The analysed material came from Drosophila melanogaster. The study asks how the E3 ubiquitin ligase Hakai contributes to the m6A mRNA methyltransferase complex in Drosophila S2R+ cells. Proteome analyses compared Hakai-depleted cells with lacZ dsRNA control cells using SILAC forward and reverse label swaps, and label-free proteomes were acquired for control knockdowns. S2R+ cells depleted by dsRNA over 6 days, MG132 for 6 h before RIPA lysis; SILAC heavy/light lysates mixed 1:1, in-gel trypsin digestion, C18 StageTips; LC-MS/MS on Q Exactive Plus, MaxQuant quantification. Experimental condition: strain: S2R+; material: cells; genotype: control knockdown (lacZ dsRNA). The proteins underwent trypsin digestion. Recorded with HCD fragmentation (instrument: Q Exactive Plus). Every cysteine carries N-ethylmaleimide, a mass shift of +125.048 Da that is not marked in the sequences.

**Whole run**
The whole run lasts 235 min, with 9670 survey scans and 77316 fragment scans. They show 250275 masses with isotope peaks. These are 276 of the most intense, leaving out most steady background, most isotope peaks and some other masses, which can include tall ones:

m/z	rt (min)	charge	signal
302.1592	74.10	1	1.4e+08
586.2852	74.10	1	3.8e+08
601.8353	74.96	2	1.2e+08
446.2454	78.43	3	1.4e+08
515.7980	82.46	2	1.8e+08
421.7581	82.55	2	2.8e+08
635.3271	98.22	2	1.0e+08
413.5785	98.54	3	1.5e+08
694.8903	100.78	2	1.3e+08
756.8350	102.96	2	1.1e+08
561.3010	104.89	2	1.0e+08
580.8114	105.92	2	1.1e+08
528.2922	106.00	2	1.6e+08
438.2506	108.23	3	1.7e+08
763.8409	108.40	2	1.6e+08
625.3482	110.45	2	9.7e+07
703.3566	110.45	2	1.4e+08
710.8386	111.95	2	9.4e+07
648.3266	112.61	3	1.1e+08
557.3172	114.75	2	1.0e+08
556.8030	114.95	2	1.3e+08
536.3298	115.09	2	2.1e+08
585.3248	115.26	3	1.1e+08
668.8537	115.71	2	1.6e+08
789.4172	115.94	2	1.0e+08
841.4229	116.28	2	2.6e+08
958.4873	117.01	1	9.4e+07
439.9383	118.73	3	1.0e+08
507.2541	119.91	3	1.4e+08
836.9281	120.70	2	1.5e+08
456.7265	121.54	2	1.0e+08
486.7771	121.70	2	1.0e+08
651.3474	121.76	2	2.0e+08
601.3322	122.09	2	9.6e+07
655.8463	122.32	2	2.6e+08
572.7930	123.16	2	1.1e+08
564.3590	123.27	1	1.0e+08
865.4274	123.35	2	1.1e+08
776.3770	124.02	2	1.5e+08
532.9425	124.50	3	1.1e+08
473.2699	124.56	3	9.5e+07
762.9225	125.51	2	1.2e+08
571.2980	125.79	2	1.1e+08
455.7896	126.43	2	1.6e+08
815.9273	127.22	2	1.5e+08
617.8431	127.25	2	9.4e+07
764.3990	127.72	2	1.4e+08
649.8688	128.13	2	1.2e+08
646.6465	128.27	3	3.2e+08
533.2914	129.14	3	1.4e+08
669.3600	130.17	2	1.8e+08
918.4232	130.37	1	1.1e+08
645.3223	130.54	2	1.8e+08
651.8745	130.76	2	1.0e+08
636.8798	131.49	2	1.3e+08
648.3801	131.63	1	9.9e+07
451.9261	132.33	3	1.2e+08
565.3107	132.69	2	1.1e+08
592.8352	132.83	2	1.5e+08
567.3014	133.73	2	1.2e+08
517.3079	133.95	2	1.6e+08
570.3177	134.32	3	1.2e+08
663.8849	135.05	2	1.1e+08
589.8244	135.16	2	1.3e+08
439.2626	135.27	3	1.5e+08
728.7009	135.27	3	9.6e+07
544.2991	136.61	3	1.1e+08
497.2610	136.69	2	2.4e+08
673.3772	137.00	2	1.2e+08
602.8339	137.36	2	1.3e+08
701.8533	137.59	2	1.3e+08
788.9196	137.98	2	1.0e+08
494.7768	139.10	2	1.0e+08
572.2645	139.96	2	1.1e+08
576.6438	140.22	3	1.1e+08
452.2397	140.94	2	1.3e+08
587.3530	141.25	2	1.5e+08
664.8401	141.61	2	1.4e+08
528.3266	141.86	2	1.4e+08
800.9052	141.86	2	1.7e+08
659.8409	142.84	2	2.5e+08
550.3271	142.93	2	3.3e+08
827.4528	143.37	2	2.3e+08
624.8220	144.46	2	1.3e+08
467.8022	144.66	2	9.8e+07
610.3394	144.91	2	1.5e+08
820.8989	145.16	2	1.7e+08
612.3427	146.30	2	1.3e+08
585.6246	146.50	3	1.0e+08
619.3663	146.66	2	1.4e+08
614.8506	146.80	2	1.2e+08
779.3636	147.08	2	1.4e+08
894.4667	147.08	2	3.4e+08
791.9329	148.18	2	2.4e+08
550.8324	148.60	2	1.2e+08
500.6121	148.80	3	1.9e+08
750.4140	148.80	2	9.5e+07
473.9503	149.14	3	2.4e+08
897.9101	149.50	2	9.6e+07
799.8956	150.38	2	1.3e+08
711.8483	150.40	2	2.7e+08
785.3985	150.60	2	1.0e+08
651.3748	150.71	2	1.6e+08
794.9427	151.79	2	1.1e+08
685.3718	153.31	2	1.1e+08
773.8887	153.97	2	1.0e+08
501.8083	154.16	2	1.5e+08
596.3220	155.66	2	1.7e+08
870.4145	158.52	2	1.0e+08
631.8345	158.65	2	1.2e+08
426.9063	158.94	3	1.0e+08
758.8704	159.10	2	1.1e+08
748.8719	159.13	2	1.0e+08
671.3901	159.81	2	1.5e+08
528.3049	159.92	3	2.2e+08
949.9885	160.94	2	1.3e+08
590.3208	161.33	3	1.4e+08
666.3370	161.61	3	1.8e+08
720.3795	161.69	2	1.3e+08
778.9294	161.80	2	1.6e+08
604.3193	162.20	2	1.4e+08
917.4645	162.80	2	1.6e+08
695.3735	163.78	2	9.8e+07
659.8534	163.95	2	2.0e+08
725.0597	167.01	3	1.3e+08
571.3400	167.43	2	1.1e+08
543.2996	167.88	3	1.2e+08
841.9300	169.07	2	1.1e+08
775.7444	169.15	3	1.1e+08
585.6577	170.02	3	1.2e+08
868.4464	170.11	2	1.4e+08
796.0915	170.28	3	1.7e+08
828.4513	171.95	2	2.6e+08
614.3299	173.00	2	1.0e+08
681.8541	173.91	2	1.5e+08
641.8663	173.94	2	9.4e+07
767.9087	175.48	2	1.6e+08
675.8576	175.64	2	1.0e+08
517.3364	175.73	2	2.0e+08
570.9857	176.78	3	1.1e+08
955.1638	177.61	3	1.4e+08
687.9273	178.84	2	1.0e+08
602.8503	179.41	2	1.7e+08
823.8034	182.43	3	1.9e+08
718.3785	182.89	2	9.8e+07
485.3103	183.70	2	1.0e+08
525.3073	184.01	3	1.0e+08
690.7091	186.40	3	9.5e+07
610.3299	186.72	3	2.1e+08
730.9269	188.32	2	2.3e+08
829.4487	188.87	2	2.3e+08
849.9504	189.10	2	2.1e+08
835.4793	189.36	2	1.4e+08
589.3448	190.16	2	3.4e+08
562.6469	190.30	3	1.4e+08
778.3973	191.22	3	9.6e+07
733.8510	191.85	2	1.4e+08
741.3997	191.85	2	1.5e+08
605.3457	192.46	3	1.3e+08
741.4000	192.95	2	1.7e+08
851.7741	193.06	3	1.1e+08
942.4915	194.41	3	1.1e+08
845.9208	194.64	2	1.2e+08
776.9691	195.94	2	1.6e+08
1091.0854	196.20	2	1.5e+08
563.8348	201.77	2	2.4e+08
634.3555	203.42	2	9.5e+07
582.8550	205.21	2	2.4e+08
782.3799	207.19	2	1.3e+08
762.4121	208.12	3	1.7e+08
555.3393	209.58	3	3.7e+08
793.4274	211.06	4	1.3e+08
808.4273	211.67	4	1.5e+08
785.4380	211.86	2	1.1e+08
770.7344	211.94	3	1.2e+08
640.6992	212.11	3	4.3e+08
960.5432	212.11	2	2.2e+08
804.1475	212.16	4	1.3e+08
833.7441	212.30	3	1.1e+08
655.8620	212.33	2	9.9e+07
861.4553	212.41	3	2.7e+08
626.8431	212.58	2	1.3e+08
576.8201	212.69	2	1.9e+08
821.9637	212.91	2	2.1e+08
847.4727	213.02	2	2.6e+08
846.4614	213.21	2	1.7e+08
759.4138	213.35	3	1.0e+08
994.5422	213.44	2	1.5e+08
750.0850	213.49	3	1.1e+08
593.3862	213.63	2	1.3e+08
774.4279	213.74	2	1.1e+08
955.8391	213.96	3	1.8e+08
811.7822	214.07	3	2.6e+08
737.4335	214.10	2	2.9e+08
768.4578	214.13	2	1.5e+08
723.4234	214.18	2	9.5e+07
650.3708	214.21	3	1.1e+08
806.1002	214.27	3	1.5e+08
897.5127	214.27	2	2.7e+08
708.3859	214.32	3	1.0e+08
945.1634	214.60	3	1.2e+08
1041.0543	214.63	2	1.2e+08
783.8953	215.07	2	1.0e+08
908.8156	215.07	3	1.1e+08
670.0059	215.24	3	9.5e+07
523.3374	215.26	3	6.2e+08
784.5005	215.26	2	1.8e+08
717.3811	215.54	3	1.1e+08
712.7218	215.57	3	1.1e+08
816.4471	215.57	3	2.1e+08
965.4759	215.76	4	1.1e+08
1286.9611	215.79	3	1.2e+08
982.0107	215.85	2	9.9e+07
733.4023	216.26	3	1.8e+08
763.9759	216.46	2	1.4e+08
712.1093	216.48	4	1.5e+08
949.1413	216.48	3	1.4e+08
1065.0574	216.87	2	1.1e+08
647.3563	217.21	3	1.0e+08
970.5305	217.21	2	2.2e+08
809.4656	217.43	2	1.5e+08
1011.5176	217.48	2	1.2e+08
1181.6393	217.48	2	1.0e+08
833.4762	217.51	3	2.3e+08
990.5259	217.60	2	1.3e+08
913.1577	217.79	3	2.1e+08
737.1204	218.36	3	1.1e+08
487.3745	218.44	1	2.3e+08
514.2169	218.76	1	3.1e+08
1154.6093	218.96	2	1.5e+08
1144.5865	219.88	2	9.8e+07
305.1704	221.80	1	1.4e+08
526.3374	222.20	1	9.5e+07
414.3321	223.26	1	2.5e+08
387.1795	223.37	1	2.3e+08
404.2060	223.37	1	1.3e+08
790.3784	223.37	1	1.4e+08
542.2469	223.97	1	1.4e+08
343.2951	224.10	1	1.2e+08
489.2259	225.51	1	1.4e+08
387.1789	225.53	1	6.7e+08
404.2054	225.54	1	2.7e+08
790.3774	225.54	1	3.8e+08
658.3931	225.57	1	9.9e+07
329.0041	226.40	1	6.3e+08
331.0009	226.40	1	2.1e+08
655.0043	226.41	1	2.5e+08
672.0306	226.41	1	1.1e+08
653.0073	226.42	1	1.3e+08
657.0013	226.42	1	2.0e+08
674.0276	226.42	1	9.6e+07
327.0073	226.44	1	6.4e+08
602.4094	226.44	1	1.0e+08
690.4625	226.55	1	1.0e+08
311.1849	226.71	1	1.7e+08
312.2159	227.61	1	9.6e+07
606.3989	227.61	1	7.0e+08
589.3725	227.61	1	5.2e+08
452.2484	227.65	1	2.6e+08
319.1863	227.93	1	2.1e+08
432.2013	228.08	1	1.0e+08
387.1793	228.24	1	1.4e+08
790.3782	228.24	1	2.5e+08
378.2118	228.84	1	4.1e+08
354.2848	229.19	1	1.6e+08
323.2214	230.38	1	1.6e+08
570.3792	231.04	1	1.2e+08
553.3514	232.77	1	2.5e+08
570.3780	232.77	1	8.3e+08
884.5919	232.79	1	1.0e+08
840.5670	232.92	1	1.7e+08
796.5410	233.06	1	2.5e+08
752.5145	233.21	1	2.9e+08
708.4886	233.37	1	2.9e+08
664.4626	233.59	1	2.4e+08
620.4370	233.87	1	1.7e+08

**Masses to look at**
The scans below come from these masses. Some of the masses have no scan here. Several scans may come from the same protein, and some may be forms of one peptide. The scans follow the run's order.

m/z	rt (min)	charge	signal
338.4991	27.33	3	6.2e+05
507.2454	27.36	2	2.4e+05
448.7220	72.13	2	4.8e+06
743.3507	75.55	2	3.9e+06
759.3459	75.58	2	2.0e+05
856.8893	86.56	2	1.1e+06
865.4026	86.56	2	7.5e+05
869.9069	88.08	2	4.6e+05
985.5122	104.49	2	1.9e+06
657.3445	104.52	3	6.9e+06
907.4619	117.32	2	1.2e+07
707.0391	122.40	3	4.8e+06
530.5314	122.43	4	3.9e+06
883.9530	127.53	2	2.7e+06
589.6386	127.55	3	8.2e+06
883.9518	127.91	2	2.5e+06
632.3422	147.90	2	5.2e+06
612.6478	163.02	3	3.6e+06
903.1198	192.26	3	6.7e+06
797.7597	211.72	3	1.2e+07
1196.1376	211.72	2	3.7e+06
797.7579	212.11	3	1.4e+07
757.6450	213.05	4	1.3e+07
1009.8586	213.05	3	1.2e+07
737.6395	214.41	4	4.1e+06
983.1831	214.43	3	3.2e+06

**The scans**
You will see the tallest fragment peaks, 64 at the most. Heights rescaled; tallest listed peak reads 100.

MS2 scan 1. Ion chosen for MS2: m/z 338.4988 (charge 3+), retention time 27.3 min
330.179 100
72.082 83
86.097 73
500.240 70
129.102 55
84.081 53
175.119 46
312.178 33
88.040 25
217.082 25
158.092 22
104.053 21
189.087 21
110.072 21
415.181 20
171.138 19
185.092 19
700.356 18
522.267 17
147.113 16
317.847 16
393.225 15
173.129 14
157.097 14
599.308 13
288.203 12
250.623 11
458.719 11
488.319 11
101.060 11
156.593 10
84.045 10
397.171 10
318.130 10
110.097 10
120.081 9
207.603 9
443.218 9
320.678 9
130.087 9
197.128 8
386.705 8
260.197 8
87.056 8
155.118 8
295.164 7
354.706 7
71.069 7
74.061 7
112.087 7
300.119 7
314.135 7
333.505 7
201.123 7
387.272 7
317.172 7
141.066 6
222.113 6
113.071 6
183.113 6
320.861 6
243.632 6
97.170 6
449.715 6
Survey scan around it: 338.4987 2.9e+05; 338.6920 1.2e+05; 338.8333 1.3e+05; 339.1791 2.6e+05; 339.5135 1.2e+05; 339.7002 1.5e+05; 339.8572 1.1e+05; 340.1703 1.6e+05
Match: PSETVGMHR - firm
Source protein: Eukaryotic translation initiation factor 3 subunit C (eIF3c, A1ZAX1)
Matched peaks: 72.082 [immonium V], 500.240 [y4], 175.119 [y1], 312.178 [y2], 158.092 [y1-NH3], 104.053 [immonium M], 110.072 [immonium H], 415.181 [b4], 185.092 [b2], 700.356 [y6], 157.097 [a2], 599.308 [y5], 250.623 [y4++], 458.719 [y8++], 156.593 [y2++], 84.045 [immonium E-H2O], 397.171 [b4-H2O], 318.130 [internal SET], 443.218 [y3], 74.061 [immonium T], 112.087 [immonium R-NH3], 300.119 [internal SET-H2O], 314.135 [b3], 222.113 [y3++], 449.715 [y8-H2O++]

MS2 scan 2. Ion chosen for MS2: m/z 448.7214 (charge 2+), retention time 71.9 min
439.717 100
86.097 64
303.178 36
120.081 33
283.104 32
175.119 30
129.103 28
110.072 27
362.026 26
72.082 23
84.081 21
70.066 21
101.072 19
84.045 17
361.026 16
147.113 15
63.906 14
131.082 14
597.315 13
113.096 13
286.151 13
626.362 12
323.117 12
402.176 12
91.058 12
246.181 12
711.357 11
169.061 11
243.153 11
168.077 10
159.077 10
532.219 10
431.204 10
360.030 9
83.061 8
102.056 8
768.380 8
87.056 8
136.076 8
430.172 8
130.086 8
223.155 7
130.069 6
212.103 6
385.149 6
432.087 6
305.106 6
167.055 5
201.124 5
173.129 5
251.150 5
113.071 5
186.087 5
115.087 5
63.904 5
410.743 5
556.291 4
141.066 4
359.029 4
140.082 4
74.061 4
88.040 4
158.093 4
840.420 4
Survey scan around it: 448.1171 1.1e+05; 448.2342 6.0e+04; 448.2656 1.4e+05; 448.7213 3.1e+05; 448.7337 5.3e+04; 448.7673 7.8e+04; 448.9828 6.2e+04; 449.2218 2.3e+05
Match: QGNFFQR - firm
Source protein: Eukaryotic translation initiation factor 3 subunit C (eIF3c, A1ZAX1)
Matched peaks: 439.717 [prec-H2O++], 303.178 [y2], 120.081 [immonium F], 283.104 [b3-NH3], 175.119 [y1], 101.072 [a1], 84.045 [immonium Q-NH3], 597.315 [y4], 286.151 [y2-NH3], 711.357 [y5], 169.061 [b2-NH3], 168.077 [b2-H2O], 768.380 [y6], 87.056 [immonium N], 430.172 [b4-NH3], 186.087 [b2], 158.093 [a2]

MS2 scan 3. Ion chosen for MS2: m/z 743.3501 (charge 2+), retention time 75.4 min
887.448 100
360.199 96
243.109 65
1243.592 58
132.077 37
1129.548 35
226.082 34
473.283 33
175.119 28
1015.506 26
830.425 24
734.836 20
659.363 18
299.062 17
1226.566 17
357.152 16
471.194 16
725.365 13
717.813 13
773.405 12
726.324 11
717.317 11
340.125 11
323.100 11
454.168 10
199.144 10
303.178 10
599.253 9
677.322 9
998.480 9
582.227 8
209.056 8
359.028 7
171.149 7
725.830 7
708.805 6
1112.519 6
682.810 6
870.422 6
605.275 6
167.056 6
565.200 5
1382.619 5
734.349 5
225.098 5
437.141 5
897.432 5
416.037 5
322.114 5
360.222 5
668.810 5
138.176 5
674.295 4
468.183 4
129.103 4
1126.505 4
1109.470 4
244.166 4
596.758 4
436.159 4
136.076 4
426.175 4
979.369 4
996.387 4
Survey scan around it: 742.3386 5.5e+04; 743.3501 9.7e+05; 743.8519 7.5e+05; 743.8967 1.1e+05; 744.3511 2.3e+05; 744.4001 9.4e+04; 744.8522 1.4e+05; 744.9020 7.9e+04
Match: NQNNQGGNWLGQR - firm
Source protein: Eukaryotic translation initiation factor 3 subunit C (eIF3c, A1ZAX1)
Matched peaks: 887.448 [y8], 360.199 [y3], 243.109 [b2], 1243.592 [y11], 1129.548 [y10], 226.082 [b2-NH3], 473.283 [y4], 175.119 [y1], 1015.506 [y9], 830.425 [y7], 734.836 [prec-NH3++], 659.363 [y5], 1226.566 [y11-NH3], 357.152 [b3], 471.194 [b4], 773.405 [y6], 340.125 [b3-NH3], 454.168 [b4-NH3], 303.178 [y2], 599.253 [b5], 998.480 [y9-NH3], 582.227 [b5-NH3], 1112.519 [y10-NH3], 870.422 [y8-NH3], 734.349 [prec-H2O++], 225.098 [b2-H2O], 1126.505 [b10], 1109.470 [b10-NH3], 996.387 [b9-NH3]

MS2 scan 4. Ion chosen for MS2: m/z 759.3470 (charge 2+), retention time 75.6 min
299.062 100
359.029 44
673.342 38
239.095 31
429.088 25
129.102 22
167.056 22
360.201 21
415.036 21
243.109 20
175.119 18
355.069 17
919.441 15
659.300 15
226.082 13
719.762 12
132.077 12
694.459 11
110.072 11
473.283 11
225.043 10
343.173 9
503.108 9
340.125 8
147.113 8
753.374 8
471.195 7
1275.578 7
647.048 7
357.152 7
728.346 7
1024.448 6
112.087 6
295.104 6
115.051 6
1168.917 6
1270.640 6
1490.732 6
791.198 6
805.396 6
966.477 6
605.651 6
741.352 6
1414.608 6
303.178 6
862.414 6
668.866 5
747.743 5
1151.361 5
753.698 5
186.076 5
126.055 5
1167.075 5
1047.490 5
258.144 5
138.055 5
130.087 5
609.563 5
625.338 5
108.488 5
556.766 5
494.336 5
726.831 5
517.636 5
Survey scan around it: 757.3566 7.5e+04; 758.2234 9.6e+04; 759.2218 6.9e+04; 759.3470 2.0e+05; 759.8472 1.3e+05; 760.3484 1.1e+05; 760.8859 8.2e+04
Against scan 3, the neutral mass is about 31.99 Da heavier. Shared peaks include scan 3's b2, b3, b4, y1, y2, y3 and y4. Shifted by that mass: scan 3's y6 to 805.396, y7 to 862.414, y8 to 919.441, y9 to 1047.490, y11 to 1275.578.
Match: NQNNQGGNW[+31.9898]LGQR - good
Source protein: Eukaryotic translation initiation factor 3 subunit C (eIF3c, A1ZAX1)
Matched peaks: 360.201 [y3], 243.109 [b2], 175.119 [y1], 919.441 [y8], 226.082 [b2-NH3], 473.283 [y4], 343.173 [y3-NH3], 340.125 [b3-NH3], 471.195 [b4], 1275.578 [y11], 357.152 [b3], 112.087 [immonium R-NH3], 805.396 [y6], 303.178 [y2], 862.414 [y7], 1047.490 [y9]

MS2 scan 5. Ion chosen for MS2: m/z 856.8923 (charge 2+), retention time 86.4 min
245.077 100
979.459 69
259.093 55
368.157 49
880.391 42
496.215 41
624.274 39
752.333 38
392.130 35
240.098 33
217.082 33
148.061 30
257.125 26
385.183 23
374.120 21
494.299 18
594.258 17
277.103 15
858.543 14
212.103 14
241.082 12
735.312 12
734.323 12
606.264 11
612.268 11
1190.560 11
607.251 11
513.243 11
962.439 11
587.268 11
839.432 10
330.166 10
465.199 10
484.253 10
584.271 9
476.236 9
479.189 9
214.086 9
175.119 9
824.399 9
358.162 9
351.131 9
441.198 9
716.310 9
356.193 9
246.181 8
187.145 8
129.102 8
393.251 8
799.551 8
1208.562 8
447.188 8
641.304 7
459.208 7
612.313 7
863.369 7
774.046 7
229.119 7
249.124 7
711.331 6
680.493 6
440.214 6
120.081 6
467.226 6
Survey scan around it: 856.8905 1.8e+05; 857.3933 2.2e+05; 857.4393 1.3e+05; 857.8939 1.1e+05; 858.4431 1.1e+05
Match: [-17.0265]-QQQQQQQVQTIDEE - firm
Source protein: Eukaryotic translation initiation factor 3 subunit C (eIF3c, A1ZAX1)
Matched peaks: 245.077 [internal DE], 979.459 [b8], 259.093 [y2-H2O], 368.157 [b3], 880.391 [b7], 496.215 [b4], 624.274 [b5], 752.333 [b6], 392.130 [y3], 240.098 [b2], 217.082 [internal DE-CO], 148.061 [y1], 257.125 [internal QQ], 385.183 [internal QQQ], 374.120 [y3-H2O], 277.103 [y2], 212.103 [a2], 735.312 [b6-NH3], 734.323 [y6], 606.264 [y5], 1190.560 [b10-H2O], 607.251 [b5-NH3], 513.243 [internal QQQQ], 962.439 [b8-NH3], 330.166 [internal TID], 484.253 [internal QQQV], 479.189 [b4-NH3], 358.162 [internal IDE], 351.131 [b3-NH3], 716.310 [y6-H2O], 356.193 [internal QQV], 1208.562 [b10], 459.208 [internal TIDE], 863.369 [b7-NH3], 229.119 [internal ID]

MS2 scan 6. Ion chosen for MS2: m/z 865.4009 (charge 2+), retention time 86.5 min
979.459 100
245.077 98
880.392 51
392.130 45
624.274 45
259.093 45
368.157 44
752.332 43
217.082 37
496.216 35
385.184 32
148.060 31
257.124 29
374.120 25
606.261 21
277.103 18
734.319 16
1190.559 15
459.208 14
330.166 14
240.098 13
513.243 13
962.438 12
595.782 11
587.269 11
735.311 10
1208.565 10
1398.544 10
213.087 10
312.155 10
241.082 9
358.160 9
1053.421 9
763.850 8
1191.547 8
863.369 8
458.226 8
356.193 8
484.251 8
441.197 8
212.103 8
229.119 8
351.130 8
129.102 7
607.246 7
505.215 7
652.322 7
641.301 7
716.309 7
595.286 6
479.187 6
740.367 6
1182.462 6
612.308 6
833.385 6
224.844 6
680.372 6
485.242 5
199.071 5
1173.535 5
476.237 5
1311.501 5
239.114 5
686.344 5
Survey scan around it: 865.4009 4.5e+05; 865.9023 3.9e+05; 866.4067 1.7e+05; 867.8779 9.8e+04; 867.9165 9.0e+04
Relative to scan 5, the neutral mass is about 17.02 Da heavier. The peaks in common include that scan's y1, y2, y3, y5 and y6. Moved by the same mass: scan 5's b3 to 385.184, b4 to 513.243, b5 to 641.301.
Match: QQQQQQQVQTIDEE - firm
Source protein: Eukaryotic translation initiation factor 3 subunit C (eIF3c, A1ZAX1)
Matched peaks: 979.459 [b8-NH3], 245.077 [internal DE], 880.392 [b7-NH3], 392.130 [y3], 624.274 [b5-NH3], 259.093 [y2-H2O], 368.157 [b3-NH3], 752.332 [b6-NH3], 217.082 [internal DE-CO], 496.216 [b4-NH3], 385.184 [b3], 148.060 [y1], 257.124 [b2], 374.120 [y3-H2O], 606.261 [y5], 277.103 [y2], 734.319 [y6], 459.208 [internal TIDE], 330.166 [internal TID], 240.098 [b2-NH3], 513.243 [b4], 1208.565 [b10-NH3], 312.155 [internal TID-H2O], 358.160 [internal IDE], 458.226 [internal QTID], 356.193 [internal QQV], 484.251 [internal QQQV], 229.119 [internal ID], 505.215 [y4], 641.301 [b5], 716.309 [y6-H2O], 833.385 [y7], 239.114 [b2-H2O]

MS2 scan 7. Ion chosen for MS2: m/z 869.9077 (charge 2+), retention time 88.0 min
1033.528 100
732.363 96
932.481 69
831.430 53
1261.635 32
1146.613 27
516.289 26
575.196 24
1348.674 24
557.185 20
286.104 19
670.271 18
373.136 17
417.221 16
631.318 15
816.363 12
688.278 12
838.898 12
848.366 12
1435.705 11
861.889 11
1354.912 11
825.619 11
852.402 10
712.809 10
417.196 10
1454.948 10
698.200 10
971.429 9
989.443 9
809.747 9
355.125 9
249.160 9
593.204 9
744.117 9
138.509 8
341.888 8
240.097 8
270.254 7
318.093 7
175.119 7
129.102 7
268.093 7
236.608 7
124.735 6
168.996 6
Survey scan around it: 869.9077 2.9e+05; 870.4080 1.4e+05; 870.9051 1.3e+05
Match: ESSSSDLTTVTDVQNR - firm
Source protein: Cystinosin (Ctns, Q9VCR7)
Matched peaks: 1033.528 [y9], 732.363 [y6], 932.481 [y8], 831.430 [y7], 1261.635 [y11], 1146.613 [y10], 516.289 [y4], 575.196 [b6-H2O], 1348.674 [y12], 286.104 [b3-H2O], 373.136 [b4-H2O], 417.221 [y3], 631.318 [y5], 688.278 [b7-H2O], 1435.705 [y13], 417.196 [internal SDLT], 989.443 [b10-H2O], 593.204 [b6], 175.119 [y1]

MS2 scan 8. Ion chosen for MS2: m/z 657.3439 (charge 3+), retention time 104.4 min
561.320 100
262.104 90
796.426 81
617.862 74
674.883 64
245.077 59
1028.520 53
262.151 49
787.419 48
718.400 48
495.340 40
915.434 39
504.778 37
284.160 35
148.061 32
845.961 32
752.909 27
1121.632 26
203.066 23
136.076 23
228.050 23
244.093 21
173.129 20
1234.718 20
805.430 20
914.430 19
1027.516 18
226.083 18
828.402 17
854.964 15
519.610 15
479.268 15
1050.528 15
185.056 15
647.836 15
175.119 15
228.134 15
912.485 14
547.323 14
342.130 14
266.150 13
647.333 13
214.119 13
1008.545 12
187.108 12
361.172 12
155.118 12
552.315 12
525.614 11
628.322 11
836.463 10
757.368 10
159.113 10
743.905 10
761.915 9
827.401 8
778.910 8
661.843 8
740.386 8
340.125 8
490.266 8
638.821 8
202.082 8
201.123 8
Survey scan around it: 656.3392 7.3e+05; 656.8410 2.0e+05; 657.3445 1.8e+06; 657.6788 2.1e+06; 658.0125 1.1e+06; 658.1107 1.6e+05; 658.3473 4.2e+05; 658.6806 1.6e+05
Match: RKPIPEDTALLNSSSVNE - firm
Source protein: LD36721p (Dmel\CG1275, Q9I7U1)
Matched peaks: 561.320 [b10++], 262.104 [y2], 796.426 [b15-H2O++], 617.862 [b11++], 674.883 [b12++], 245.077 [y2-NH3], 718.400 [b13++], 495.340 [b4], 504.778 [b9++], 148.061 [y1], 845.961 [b16-H2O++], 752.909 [b14-H2O++], 1121.632 [b10], 244.093 [y2-H2O], 1234.718 [b11], 805.430 [b15++], 854.964 [b16++], 228.134 [internal LN], 342.130 [internal PED], 214.119 [internal VN], 1008.545 [b9], 187.108 [internal SV], 361.172 [y3], 552.315 [b10-H2O++], 836.463 [b7], 159.113 [internal SV-CO], 761.915 [b14++], 202.082 [internal NS]

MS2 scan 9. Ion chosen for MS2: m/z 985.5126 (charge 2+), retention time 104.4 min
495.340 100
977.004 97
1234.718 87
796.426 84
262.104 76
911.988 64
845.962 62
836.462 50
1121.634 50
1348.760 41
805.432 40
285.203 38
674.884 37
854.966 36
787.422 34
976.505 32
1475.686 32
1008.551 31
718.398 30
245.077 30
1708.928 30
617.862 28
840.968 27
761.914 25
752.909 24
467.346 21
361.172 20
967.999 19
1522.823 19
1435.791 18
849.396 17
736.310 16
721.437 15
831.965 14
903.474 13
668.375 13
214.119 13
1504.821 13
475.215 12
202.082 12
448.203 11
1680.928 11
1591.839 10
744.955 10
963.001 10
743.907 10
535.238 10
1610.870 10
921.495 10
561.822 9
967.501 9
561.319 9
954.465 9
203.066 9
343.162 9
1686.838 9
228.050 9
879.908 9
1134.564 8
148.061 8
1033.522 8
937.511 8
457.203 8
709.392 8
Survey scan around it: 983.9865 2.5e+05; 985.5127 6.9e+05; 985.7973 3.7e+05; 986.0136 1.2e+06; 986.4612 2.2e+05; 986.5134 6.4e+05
The same neutral mass as scan 8, at another charge and at about the same time. The peaks in common include that scan's b12++, b13++, b14++, b15++, b16++, y1, y2 and y3.
Match: RKPIPEDTALLNSSSVNE - firm
Source protein: LD36721p (Dmel\CG1275, Q9I7U1)
Matched peaks: 495.340 [b4], 977.004 [prec-NH3++], 1234.718 [b11], 796.426 [b15-H2O++], 262.104 [y2], 911.988 [b17++], 845.962 [b16-H2O++], 836.462 [b7], 1121.634 [b10], 1348.760 [b12], 805.432 [b15++], 285.203 [b2], 674.884 [b12++], 854.966 [b16++], 976.505 [prec-H2O++], 1475.686 [y14], 1008.551 [b9], 718.398 [b13++], 245.077 [y2-NH3], 1708.928 [b16], 617.862 [b11++], 761.914 [b14++], 752.909 [b14-H2O++], 467.346 [a4], 361.172 [y3], 1522.823 [b14], 1435.791 [b13], 849.396 [y8], 736.310 [y7], 721.437 [b6], 903.474 [b17-NH3++], 214.119 [internal VN], 1504.821 [b14-H2O], 202.082 [internal NS], 448.203 [y4], 1680.928 [a16], 1591.839 [b15-H2O], 535.238 [y5], 561.822 [b10++ M+1], 561.319 [b10++], 343.162 [y3-H2O], 1134.564 [y11], 148.061 [y1], 1033.522 [y10], 937.511 [b8], 709.392 [b13-H2O++]

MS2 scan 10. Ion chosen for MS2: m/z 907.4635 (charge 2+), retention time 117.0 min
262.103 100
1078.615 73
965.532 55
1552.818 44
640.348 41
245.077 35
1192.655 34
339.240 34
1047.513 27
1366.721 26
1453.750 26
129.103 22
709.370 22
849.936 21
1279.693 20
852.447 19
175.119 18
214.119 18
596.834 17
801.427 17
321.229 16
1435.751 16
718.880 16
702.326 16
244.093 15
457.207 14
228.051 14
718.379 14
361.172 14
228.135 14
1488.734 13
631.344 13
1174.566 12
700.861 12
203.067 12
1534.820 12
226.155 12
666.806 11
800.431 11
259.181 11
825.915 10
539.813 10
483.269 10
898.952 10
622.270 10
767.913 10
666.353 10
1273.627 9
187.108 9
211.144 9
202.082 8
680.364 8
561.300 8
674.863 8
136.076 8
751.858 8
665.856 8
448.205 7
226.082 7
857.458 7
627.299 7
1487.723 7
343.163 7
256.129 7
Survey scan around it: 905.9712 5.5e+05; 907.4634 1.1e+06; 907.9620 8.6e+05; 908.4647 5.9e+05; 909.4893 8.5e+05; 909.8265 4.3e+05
Relative to scan 8, the neutral mass is about 156.10 Da lighter. The peaks in common include scan 8's y2 and y3. Shifted by that mass, divided by the ion's charge: scan 8's b4 to 339.240 (b3 here), b7 to 680.364 (b6 here), b9 to 852.447 (b8 here), b10 to 965.532 (b9 here), b10++ to 483.269 (b9++ here).
Match: KPIPEDTALLNSSSVNE - firm
Source protein: LD36721p (Dmel\CG1275, Q9I7U1)
Matched peaks: 262.103 [y2], 1078.615 [b10], 965.532 [b9], 1552.818 [b15], 640.348 [b12++], 245.077 [y2-NH3], 1192.655 [b11], 339.240 [b3], 1366.721 [b13], 1453.750 [b14], 1279.693 [b12], 852.447 [b8], 214.119 [internal VN], 596.834 [b11++], 321.229 [b3-H2O], 1435.751 [b14-H2O], 718.880 [b14-H2O++ M+1], 244.093 [y2-H2O], 718.379 [b14-H2O++], 361.172 [y3], 228.135 [internal LN], 631.344 [b12-H2O++], 1534.820 [b15-H2O], 226.155 [b2], 539.813 [b10++], 483.269 [b9++], 898.952 [prec-NH3++], 622.270 [y6], 767.913 [b15-H2O++], 187.108 [internal SV], 211.144 [internal PI], 202.082 [internal NS], 680.364 [b6], 674.863 [b13-H2O++], 448.205 [y4], 627.299 [internal PEDTAL], 343.163 [y3-H2O]

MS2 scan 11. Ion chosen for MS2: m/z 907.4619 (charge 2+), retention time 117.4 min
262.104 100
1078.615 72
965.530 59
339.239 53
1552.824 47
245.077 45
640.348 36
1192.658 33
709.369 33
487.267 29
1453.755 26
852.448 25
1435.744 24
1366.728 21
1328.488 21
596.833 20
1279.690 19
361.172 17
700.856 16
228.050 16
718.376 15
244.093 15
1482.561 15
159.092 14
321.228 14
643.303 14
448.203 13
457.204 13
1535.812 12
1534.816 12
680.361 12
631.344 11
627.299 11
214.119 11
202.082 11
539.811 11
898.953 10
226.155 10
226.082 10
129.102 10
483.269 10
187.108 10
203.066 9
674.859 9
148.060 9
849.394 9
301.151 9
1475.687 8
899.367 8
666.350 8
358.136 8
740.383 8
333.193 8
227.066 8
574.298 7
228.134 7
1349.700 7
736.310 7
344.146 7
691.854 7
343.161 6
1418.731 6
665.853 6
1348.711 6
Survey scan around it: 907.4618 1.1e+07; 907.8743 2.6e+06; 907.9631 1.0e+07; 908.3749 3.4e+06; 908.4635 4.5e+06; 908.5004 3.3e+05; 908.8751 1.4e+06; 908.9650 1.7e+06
The same precursor as scan 10 and at about the same time. Recurring here: that scan's b12, b12++, b13, b14, b15, y2, y3 and y4.
Match: KPIPEDTALLNSSSVNE - firm
Source protein: LD36721p (Dmel\CG1275, Q9I7U1)
Matched peaks: 262.104 [y2], 1078.615 [b10], 965.530 [b9], 339.239 [b3], 1552.824 [b15], 245.077 [y2-NH3], 640.348 [b12++], 1192.658 [b11], 1453.755 [b14], 852.448 [b8], 1435.744 [b14-H2O], 1366.728 [b13], 596.833 [b11++], 1279.690 [b12], 361.172 [y3], 718.376 [b14-H2O++], 244.093 [y2-H2O], 321.228 [b3-H2O], 448.203 [y4], 1535.812 [b15-H2O M+1], 1534.816 [b15-H2O], 680.361 [b6], 631.344 [b12-H2O++], 627.299 [internal PEDTAL], 214.119 [internal VN], 202.082 [internal NS], 539.811 [b10++], 898.953 [prec-NH3++], 226.155 [b2], 483.269 [b9++], 187.108 [internal SV], 674.859 [b13-H2O++], 148.060 [y1], 849.394 [y8], 301.151 [internal SVN], 1475.687 [y14], 228.134 [internal LN], 1349.700 [b13-NH3], 736.310 [y7], 344.146 [y3-NH3], 343.161 [y3-H2O], 1348.711 [b13-H2O]
Likely co-fragmented peptide: CEGDYRDNYSPGWK, charge 2, m/z 907.88; its peaks: 333.193 [y2], 487.267 [y4], 574.298 [y5], 1328.488 [b10], 1482.561 [b12]

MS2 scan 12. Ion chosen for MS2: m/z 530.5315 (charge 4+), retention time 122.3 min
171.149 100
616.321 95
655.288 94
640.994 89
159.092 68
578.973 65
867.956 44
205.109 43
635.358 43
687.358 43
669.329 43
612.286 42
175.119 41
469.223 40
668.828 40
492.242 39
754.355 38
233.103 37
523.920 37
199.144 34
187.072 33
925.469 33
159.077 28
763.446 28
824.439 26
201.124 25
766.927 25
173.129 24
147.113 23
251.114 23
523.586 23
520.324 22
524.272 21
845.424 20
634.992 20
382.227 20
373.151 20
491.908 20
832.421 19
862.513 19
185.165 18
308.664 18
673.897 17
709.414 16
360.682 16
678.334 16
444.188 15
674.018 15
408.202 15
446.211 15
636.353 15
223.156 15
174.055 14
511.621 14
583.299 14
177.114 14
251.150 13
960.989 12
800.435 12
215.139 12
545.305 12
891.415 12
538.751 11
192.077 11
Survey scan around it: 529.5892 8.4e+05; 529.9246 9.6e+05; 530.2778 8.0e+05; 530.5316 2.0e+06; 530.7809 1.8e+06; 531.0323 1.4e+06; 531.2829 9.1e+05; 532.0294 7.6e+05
Match: VVADSDDANKEIVKDVFVR - firm
Source protein: Cystinosin (Ctns, Q9VCR7)
Matched peaks: 171.149 [a2], 640.994 [y17+++], 578.973 [y15+++], 867.956 [y15++], 635.358 [y5], 175.119 [y1], 199.144 [b2], 925.469 [y16++], 763.446 [y6], 824.439 [y14++], 766.927 [y13++], 520.324 [y4], 382.227 [y6++], 862.513 [y7], 673.897 [y11++], 709.414 [y12++], 674.018 [y18+++], 511.621 [y13+++], 960.989 [y17++]

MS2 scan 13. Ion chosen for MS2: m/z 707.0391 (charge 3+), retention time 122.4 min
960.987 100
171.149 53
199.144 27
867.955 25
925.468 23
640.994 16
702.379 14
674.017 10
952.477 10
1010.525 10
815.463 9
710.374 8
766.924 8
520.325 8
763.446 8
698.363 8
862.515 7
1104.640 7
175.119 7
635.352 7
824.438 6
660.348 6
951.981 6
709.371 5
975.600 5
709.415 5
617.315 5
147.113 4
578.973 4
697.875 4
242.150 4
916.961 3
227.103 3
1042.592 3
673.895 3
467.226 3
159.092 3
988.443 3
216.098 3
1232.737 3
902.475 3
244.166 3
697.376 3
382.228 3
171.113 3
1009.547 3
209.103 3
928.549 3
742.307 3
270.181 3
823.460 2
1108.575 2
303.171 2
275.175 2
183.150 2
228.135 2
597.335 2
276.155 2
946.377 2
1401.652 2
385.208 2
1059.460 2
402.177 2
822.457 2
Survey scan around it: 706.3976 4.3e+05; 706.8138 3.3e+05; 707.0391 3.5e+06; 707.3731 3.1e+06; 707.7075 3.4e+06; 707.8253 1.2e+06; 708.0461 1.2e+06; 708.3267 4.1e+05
Same neutral mass as scan 12, in a different charge state and at about the same time. Shared peaks include scan 12's y12++, y13++, y14++, y15++, y16++, y17++, y17+++ and y18+++.
Match: VVADSDDANKEIVKDVFVR - firm
Source protein: Cystinosin (Ctns, Q9VCR7)
Matched peaks: 960.987 [y17++], 171.149 [a2], 199.144 [b2], 867.955 [y15++], 925.468 [y16++], 640.994 [y17+++], 674.017 [y18+++], 952.477 [y17-NH3++], 1010.525 [y18++], 766.924 [y13++], 520.325 [y4], 763.446 [y6], 862.515 [y7], 1104.640 [y9], 175.119 [y1], 635.352 [y5], 824.438 [y14++], 951.981 [y17-H2O++], 975.600 [y8], 709.415 [y12++], 617.315 [y16+++], 916.961 [y16-NH3++], 673.895 [y11++], 1232.737 [y10], 382.228 [y6++], 171.113 [internal VA], 270.181 [b3], 385.208 [b4]

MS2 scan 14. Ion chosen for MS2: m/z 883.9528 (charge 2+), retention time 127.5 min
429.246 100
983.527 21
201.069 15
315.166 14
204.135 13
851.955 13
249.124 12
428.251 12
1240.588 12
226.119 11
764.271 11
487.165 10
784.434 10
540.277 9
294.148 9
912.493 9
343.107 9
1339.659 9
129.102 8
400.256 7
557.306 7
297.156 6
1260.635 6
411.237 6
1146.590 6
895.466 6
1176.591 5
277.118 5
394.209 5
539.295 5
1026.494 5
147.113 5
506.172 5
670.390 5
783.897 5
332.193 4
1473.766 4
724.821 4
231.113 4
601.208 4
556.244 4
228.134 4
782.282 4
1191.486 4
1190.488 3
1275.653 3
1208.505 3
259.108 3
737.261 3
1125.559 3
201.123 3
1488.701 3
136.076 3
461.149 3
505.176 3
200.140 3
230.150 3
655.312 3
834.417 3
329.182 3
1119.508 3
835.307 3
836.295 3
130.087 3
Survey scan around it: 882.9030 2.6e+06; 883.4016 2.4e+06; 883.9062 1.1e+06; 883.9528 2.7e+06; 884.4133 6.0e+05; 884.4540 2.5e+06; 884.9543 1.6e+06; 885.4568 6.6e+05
Match: VTNLVDVNEKVFDM[+15.9949]K - firm
Source protein: Eukaryotic translation initiation factor 3 subunit C (eIF3c, A1ZAX1)
Matched peaks: 315.166 [b3], 851.955 [prec-CH4SO++], 428.251 [b4], 1240.588 [y10], 294.148 [y2], 1339.659 [y11], 129.102 [y1-H2O], 400.256 [a4], 297.156 [b3-H2O], 1176.591 [y10-CH4SO], 277.118 [y2-NH3], 1026.494 [y8], 147.113 [y1], 783.897 [y13++], 1473.766 [b13], 556.244 [y4], 1275.653 [y11-CH4SO], 1125.559 [y9], 201.123 [b2], 230.150 [y2-CH4SO], 655.312 [y5], 834.417 [y14++], 329.182 [internal TNL], 130.087 [y1-NH3]
Likely co-fragmented peptide: EFCNYAQNLQPQGK, charge 2, m/z 882.90; its peaks: 204.135 [y2], 332.193 [y3], 429.246 [y4], 505.176 [b3], 557.306 [y5], 670.390 [y6], 782.282 [b5], 784.434 [y7], 912.493 [y8], 983.527 [y9], 1146.590 [y10], 1208.505 [b9], 1260.635 [y11], 1488.701 [y12]

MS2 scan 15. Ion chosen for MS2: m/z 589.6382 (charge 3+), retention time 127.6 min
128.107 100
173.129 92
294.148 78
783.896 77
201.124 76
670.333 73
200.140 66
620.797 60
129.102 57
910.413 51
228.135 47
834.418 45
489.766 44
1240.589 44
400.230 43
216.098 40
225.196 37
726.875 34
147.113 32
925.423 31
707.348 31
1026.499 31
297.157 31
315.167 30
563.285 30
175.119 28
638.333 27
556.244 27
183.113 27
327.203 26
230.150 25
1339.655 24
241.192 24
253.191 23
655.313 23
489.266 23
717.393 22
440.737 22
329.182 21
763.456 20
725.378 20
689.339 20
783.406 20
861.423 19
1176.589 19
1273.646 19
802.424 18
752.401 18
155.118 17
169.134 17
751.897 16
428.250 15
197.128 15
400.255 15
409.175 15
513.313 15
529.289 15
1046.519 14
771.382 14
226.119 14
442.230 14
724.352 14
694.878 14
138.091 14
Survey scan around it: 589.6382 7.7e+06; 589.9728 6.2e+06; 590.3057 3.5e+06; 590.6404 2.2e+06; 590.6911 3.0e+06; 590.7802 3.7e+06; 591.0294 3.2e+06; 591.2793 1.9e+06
Same neutral mass as scan 14, at another charge and at about the same time. Shared peaks include that scan's y2, y4, y5, y8, y10, y11, y13++ and y14++.
Match: VTNLVDVNEKVFDM[+15.9949]K - firm
Source protein: Eukaryotic translation initiation factor 3 subunit C (eIF3c, A1ZAX1)
Matched peaks: 173.129 [a2], 294.148 [y2], 783.896 [y13++], 201.124 [b2], 670.333 [y11++], 200.140 [internal NL-CO], 620.797 [y10++], 129.102 [y1-H2O], 228.135 [internal NL], 834.418 [y14++], 1240.589 [y10], 216.098 [internal TN], 726.875 [y12++], 147.113 [y1], 1026.499 [y8], 297.157 [b3-H2O], 315.167 [b3], 563.285 [y9++], 638.333 [y11-CH4SO++], 556.244 [y4], 183.113 [b2-H2O], 327.203 [internal NLV], 230.150 [y2-CH4SO], 1339.655 [y11], 655.313 [y5], 329.182 [internal TNL], 783.406 [y6], 1176.589 [y10-CH4SO], 802.424 [y14-CH4SO++], 752.401 [y13-CH4SO++ M+1], 751.897 [y13-CH4SO++], 428.250 [b4], 400.255 [a4], 409.175 [y3], 442.230 [internal NLVD], 694.878 [y12-CH4SO++]

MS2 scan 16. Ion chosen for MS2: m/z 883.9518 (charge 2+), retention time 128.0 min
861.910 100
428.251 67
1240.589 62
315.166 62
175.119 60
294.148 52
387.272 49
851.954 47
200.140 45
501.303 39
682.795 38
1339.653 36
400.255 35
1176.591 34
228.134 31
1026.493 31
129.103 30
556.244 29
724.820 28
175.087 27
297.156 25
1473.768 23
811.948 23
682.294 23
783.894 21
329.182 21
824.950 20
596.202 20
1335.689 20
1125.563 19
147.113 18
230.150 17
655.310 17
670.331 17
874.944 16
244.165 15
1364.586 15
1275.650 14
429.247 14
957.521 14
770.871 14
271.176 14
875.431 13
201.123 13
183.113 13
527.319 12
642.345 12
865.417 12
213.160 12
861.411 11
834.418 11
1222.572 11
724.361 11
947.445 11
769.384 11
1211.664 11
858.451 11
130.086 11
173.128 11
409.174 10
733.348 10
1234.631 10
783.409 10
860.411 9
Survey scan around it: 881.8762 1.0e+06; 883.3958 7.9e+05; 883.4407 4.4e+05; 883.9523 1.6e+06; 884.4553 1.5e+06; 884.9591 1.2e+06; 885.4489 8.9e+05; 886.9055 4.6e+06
Same precursor as scan 14 and at about the same time. Shared peaks include that scan's y4, y5, y8, y9, y10, y11, y13++ and y14++.
Match: VTNLVDVNEKVFDM[+15.9949]K - firm
Source protein: Eukaryotic translation initiation factor 3 subunit C (eIF3c, A1ZAX1)
Matched peaks: 428.251 [b4], 1240.589 [y10], 315.166 [b3], 294.148 [y2], 851.954 [prec-CH4SO++], 200.140 [internal NL-CO], 1339.653 [y11], 400.255 [a4], 1176.591 [y10-CH4SO], 228.134 [internal NL], 1026.493 [y8], 129.103 [y1-H2O], 556.244 [y4], 297.156 [b3-H2O], 1473.768 [b13], 783.894 [y13++], 329.182 [internal TNL], 1125.563 [y9], 147.113 [y1], 230.150 [y2-CH4SO], 655.310 [y5], 670.331 [y11++], 874.944 [prec-H2O++], 1275.650 [y11-CH4SO], 201.123 [b2], 183.113 [b2-H2O], 527.319 [b5], 642.345 [b6], 213.160 [internal LV], 834.418 [y14++], 1222.572 [y10-H2O], 1211.664 [b11], 130.086 [y1-NH3], 173.128 [a2], 409.174 [y3], 783.409 [y6]

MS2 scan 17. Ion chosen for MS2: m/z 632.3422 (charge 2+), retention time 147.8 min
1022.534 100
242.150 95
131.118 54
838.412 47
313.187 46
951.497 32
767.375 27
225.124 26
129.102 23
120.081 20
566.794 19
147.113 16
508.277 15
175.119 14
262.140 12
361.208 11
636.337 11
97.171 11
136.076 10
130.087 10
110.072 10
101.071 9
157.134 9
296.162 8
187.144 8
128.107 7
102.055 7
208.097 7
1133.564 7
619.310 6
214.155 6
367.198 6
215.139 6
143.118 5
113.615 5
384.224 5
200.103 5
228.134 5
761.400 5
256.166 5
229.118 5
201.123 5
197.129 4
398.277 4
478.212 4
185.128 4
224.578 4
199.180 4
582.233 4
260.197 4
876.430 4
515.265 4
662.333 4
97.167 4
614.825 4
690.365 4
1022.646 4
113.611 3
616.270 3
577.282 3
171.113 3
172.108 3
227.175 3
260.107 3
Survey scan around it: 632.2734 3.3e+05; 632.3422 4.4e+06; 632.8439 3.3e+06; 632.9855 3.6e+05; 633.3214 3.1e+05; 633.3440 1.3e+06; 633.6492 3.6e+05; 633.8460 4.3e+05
Match: LQALAMQFVDK - firm
Source protein: Eukaryotic translation initiation factor 3 subunit C (eIF3c, A1ZAX1)
Matched peaks: 1022.534 [y9], 242.150 [b2], 838.412 [y7], 313.187 [b3], 951.497 [y8], 767.375 [y6], 225.124 [b2-NH3], 129.102 [y1-H2O], 120.081 [immonium F], 566.794 [y10-H2O++], 147.113 [y1], 508.277 [y4], 262.140 [y2], 361.208 [y3], 636.337 [y5], 130.087 [y1-NH3], 101.071 [immonium Q], 157.134 [internal AL-CO], 296.162 [b3-NH3], 1133.564 [y10-NH3], 619.310 [y5-NH3], 214.155 [a2], 384.224 [internal QALA], 200.103 [internal QA], 256.166 [internal ALA], 478.212 [internal AMQF], 185.128 [internal AL], 172.108 [internal QA-CO], 260.107 [internal MQ]

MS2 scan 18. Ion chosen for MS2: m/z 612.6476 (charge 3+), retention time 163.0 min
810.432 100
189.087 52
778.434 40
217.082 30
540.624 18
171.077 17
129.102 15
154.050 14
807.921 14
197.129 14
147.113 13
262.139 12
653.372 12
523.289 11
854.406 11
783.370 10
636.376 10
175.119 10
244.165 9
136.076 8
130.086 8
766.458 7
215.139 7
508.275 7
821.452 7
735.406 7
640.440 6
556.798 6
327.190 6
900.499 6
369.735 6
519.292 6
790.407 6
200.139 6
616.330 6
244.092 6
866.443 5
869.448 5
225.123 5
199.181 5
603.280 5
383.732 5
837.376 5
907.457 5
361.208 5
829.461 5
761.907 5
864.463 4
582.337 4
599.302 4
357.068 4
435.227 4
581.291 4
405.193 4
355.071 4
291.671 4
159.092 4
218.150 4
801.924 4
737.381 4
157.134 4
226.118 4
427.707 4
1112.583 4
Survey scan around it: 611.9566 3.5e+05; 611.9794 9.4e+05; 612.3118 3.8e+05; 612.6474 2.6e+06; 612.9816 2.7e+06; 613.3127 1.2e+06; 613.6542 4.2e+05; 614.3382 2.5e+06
Relative to scan 17, the neutral mass is about 572.25 Da heavier. Shared peaks include that scan's y1, y2, y3 and y4.
Match: SEPSRLQALAM[+15.9949]QFVDK - firm
Source protein: Eukaryotic translation initiation factor 3 subunit C (eIF3c, A1ZAX1)
Matched peaks: 810.432 [y14++], 189.087 [a2], 778.434 [y14-CH4SO++], 217.082 [b2], 540.624 [y14+++], 129.102 [y1-H2O], 147.113 [y1], 262.139 [y2], 653.372 [internal PSRLQA], 854.406 [y7], 783.370 [y6], 130.086 [y1-NH3], 508.275 [y4], 790.407 [y7-CH4SO], 866.443 [y15-NH3++], 869.448 [b8], 837.376 [y7-NH3], 361.208 [y3], 761.907 [y13++], 582.337 [internal PSRLQ], 435.227 [b8++], 801.924 [y14-NH3++], 427.707 [y7++]

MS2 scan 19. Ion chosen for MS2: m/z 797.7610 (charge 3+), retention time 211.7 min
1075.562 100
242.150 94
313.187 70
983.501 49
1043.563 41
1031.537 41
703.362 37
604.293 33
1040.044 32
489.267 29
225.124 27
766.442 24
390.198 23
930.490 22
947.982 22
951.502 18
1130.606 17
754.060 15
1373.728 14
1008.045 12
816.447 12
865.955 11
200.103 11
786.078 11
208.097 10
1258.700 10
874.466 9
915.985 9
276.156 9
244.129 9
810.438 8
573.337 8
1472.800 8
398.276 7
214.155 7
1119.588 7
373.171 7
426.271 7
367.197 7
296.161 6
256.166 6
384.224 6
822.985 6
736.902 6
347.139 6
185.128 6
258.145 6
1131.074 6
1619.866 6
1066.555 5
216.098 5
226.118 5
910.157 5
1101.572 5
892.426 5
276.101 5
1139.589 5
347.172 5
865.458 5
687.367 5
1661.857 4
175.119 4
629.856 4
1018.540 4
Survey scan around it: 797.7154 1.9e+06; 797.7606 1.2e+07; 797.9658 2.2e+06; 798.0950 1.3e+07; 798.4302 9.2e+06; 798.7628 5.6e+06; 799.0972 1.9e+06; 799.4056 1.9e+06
Match: LQALAM[+15.9949]QFVDKVTNLVDVNEK - firm
Source protein: Eukaryotic translation initiation factor 3 subunit C (eIF3c, A1ZAX1)
Matched peaks: 1075.562 [y19++], 242.150 [b2], 313.187 [b3], 983.501 [y17++], 1043.563 [y19-CH4SO++], 1031.537 [y9], 703.362 [y6], 604.293 [y5], 1040.044 [y18++], 489.267 [y4], 225.124 [b2-NH3], 390.198 [y3], 930.490 [y8], 947.982 [y16++], 951.502 [y17-CH4SO++], 1130.606 [y10], 1373.728 [y12], 1008.045 [y18-CH4SO++], 816.447 [y7], 865.955 [y15-NH3++], 200.103 [internal QA], 1258.700 [y11], 874.466 [y15++], 915.985 [y16-CH4SO++], 276.156 [y2], 244.129 [internal DK], 810.438 [y14++], 1472.800 [y13], 398.276 [a4], 214.155 [a2], 373.171 [y3-NH3], 426.271 [b4], 296.161 [b3-NH3], 256.166 [internal ALA], 384.224 [internal QALA], 736.902 [y13++], 347.139 [internal AM[+15.9949]Q], 185.128 [internal AL], 258.145 [y2-H2O], 1131.074 [y20-NH3++], 1619.866 [y14], 1066.555 [y19-H2O++], 216.098 [internal TN], 276.101 [internal M[+15.9949]Q], 1139.589 [y20++], 865.458 [y15-H2O++], 687.367 [y12++], 629.856 [y11++], 1018.540 [b9]

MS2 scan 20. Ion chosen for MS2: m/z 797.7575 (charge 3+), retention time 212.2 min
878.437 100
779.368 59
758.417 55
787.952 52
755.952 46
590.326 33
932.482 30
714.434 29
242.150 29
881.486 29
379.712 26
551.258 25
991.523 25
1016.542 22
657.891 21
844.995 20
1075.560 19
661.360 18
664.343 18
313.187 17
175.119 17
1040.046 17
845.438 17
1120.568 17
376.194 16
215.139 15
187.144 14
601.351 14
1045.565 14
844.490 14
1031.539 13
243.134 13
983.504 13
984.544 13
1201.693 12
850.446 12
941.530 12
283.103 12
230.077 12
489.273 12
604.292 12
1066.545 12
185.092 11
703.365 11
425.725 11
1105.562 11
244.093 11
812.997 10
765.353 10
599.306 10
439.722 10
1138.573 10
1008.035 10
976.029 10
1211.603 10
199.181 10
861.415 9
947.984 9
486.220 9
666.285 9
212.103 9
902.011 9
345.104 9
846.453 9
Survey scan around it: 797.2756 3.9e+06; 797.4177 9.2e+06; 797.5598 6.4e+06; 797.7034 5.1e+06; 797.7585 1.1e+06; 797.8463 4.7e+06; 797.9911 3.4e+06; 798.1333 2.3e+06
The same precursor as scan 19 and at about the same time. The peaks in common include that scan's y4, y5, y6, y9, y16++, y17++, y18++ and y19++.
Match: LQALAM[+15.9949]QFVDKVTNLVDVNEK - good
Source protein: Eukaryotic translation initiation factor 3 subunit C (eIF3c, A1ZAX1)
Matched peaks: 242.150 [b2], 1075.560 [y19++], 313.187 [b3], 1040.046 [y18++], 1031.539 [y9], 983.504 [y17++], 489.273 [y4], 604.292 [y5], 703.365 [y6], 947.984 [y16++]

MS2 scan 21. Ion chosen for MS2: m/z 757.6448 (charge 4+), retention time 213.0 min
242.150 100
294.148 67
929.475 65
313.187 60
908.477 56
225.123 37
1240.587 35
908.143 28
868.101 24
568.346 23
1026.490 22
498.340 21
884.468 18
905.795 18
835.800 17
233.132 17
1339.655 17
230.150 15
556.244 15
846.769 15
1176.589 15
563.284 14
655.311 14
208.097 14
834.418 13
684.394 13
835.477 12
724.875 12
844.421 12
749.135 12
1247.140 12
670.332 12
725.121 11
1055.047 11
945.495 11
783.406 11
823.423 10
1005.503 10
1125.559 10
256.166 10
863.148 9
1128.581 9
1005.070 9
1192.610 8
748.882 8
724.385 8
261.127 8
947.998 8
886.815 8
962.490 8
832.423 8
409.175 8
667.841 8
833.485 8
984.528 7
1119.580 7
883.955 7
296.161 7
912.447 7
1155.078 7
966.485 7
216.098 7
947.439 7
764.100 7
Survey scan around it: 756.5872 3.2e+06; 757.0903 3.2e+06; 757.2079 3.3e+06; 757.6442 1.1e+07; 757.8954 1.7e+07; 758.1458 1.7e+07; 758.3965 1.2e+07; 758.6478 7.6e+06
Against scan 19, this peptide measures about 636.29 Da heavier. Shared peaks include that scan's b2 and b3. Moved by the same mass: scan 19's y2 to 912.447 (y7 here), y3 to 1026.490 (y8 here), y4 to 1125.559 (y9 here), y5 to 1240.587 (y10 here), y6 to 1339.655 (y11 here).
Match: LQALAM[+15.9949]QFVDKVTNLVDVNEKVFDM[+15.9949]K - firm
Source protein: Eukaryotic translation initiation factor 3 subunit C (eIF3c, A1ZAX1)
Matched peaks: 242.150 [b2], 294.148 [y2], 929.475 [y24+++], 313.187 [b3], 225.123 [b2-NH3], 1240.587 [y10], 868.101 [y22+++], 1026.490 [y8], 905.795 [y23+++], 1339.655 [y11], 230.150 [y2-CH4SO], 556.244 [y4], 1176.589 [y10-CH4SO], 563.284 [y9++], 655.311 [y5], 834.418 [y14++], 844.421 [y21+++], 670.332 [y11++], 1055.047 [y18++], 783.406 [y6], 1125.559 [y9], 256.166 [internal ALA], 1128.581 [y19++], 1192.610 [y20++], 947.998 [y16++], 962.490 [y8-CH4SO], 409.175 [y3], 1119.580 [y19-H2O++], 883.955 [y15++], 296.161 [b3-NH3], 912.447 [y7], 216.098 [internal TN]

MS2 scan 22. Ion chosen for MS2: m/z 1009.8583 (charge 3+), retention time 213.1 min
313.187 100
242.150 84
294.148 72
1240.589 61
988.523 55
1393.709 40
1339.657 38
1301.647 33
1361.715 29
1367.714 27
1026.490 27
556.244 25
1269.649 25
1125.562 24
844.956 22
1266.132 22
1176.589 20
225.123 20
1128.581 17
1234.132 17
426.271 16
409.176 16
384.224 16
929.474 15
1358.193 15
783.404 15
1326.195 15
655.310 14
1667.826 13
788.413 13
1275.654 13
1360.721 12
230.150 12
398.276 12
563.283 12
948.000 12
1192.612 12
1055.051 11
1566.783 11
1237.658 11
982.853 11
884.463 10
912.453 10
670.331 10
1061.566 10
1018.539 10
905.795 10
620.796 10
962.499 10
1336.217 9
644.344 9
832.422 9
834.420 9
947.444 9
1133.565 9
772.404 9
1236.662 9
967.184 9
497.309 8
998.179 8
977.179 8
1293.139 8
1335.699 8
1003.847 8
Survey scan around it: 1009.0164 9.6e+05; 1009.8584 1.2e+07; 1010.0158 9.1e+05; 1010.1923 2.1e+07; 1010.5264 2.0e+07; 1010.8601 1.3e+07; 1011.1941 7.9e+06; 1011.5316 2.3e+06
The same neutral mass as scan 21, at another charge and at about the same time. Shared peaks include scan 21's y11++, y14++, y16++, y18++, y19++, y20++, y23+++ and y24+++.
Match: LQALAM[+15.9949]QFVDKVTNLVDVNEKVFDM[+15.9949]K - firm
Source protein: Eukaryotic translation initiation factor 3 subunit C (eIF3c, A1ZAX1)
Matched peaks: 313.187 [b3], 242.150 [b2], 294.148 [y2], 1240.589 [y10], 988.523 [prec-CH4SO+++], 1393.709 [y24++], 1339.657 [y11], 1301.647 [y22++], 1361.715 [y24-CH4SO++], 1367.714 [b24++], 1026.490 [y8], 556.244 [y4], 1269.649 [y22-CH4SO++], 1125.562 [y9], 844.956 [b15++], 1266.132 [y21++], 1176.589 [y10-CH4SO], 225.123 [b2-NH3], 1128.581 [y19++], 1234.132 [y21-CH4SO++], 426.271 [b4], 409.176 [y3], 384.224 [internal QALA], 929.474 [y24+++], 1358.193 [y23++], 783.404 [y6], 1326.195 [y23-CH4SO++], 655.310 [y5], 1667.826 [y14], 788.413 [b14++], 1275.654 [y11-CH4SO], 1360.721 [b12], 230.150 [y2-CH4SO], 398.276 [a4], 563.283 [y9++], 948.000 [y16++], 1192.612 [y20++], 1055.051 [y18++], 1566.783 [y13], 912.453 [y7], 670.331 [y11++], 1061.566 [y9-CH4SO], 1018.539 [b9], 905.795 [y23+++], 620.796 [y10++], 962.499 [y8-CH4SO], 644.344 [b6], 834.420 [y14++], 1133.565 [b10], 772.404 [b7], 1236.662 [b22++], 497.309 [b5], 1293.139 [y22-NH3++], 1003.847 [prec-H2O+++]

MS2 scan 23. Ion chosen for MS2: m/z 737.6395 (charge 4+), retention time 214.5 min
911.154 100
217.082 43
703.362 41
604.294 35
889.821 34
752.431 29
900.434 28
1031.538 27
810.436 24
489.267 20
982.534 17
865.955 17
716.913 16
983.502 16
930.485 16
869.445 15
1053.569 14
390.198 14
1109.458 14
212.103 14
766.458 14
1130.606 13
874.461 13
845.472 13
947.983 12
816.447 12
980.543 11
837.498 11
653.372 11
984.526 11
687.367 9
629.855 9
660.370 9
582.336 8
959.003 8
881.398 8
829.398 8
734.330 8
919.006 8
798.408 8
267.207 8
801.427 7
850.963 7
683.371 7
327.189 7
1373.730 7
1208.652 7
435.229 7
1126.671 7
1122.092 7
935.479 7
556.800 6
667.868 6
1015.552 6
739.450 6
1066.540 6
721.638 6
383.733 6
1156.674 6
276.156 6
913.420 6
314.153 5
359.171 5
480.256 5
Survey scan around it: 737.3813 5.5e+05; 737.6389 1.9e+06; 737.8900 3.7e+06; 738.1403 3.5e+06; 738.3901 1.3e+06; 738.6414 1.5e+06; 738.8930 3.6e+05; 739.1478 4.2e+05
Relative to scan 19, this peptide measures about 556.27 Da heavier. The peaks in common include scan 19's y10, y11++, y12, y12++, y14++, y15++, y16++ and y17++. Shifted by that mass: that scan's b2 to 798.408 (b7 here), b3 to 869.445 (b8 here), b4 to 982.534 (b9 here).
Match: SEPSRLQALAM[+15.9949]QFVDKVTNLVDVNEK - good
Source protein: Eukaryotic translation initiation factor 3 subunit C (eIF3c, A1ZAX1)
Matched peaks: 911.154 [y24+++], 217.082 [b2], 703.362 [y6], 604.294 [y5], 1031.538 [y9], 810.436 [y14++], 489.267 [y4], 982.534 [b9], 865.955 [y15-NH3++], 983.502 [y17++], 930.485 [y8], 869.445 [b8], 1053.569 [b10], 390.198 [y3], 1130.606 [y10], 874.461 [y15++], 947.983 [y16++], 816.447 [y7], 653.372 [internal PSRLQA], 687.367 [y12++], 629.855 [y11++], 582.336 [internal PSRLQ], 959.003 [b17++], 798.408 [b7], 801.427 [y14-H2O++], 1373.730 [y12], 435.229 [b8++], 556.800 [y10-H2O++], 1066.540 [b19++], 721.638 [prec-CH4SO++++], 276.156 [y2]

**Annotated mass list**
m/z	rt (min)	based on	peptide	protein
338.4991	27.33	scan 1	PSETVGMHR	eIF3c
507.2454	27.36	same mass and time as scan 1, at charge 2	PSETVGMHR	eIF3c
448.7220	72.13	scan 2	QGNFFQR	eIF3c
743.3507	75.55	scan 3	NQNNQGGNWLGQR	eIF3c
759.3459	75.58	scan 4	NQNNQGGNW[+31.9898]LGQR	eIF3c
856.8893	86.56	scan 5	[-17.0265]-QQQQQQQVQTIDEE	eIF3c
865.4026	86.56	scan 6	QQQQQQQVQTIDEE	eIF3c
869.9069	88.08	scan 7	ESSSSDLTTVTDVQNR	Ctns
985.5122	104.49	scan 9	RKPIPEDTALLNSSSVNE	LD36721p (Q9I7U1)
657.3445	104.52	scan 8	RKPIPEDTALLNSSSVNE	LD36721p (Q9I7U1)
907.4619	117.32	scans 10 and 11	KPIPEDTALLNSSSVNE	LD36721p (Q9I7U1)
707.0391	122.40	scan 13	VVADSDDANKEIVKDVFVR	Ctns
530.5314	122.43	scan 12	VVADSDDANKEIVKDVFVR	Ctns
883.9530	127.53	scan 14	VTNLVDVNEKVFDM[+15.9949]K	eIF3c
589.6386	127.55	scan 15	VTNLVDVNEKVFDM[+15.9949]K	eIF3c
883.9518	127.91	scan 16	VTNLVDVNEKVFDM[+15.9949]K	eIF3c
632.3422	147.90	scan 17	LQALAMQFVDK	eIF3c
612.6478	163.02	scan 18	SEPSRLQALAM[+15.9949]QFVDK	eIF3c
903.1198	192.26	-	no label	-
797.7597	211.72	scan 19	LQALAM[+15.9949]QFVDKVTNLVDVNEK	eIF3c
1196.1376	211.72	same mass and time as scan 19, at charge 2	LQALAM[+15.9949]QFVDKVTNLVDVNEK	eIF3c
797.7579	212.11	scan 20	LQALAM[+15.9949]QFVDKVTNLVDVNEK	eIF3c
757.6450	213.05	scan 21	LQALAM[+15.9949]QFVDKVTNLVDVNEKVFDM[+15.9949]K	eIF3c
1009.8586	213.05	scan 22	LQALAM[+15.9949]QFVDKVTNLVDVNEKVFDM[+15.9949]K	eIF3c
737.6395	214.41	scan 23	SEPSRLQALAM[+15.9949]QFVDKVTNLVDVNEK	eIF3c
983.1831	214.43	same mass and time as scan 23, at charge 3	SEPSRLQALAM[+15.9949]QFVDKVTNLVDVNEK	eIF3c

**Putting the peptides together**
- Scans 1, 2, 3, 4, 5, 6, 14, 15, 16, 17, 18, 19, 20, 21, 22 and 23: 10 peptides of Eukaryotic translation initiation factor 3 subunit C (eIF3c, A1ZAX1). These scans cover residues 804-850, 864-876 and 897-910 of its 910 residues.
- Scans 7, 12 and 13: 2 peptides of Cystinosin (Ctns, Q9VCR7). These scans cover residues 101-119 and 367-382 of its 397 residues.
- Scans 8, 9, 10 and 11: 2 peptides of LD36721p (Dmel\CG1275, Q9I7U1). These scans cover residues 323-340 of its 340 residues.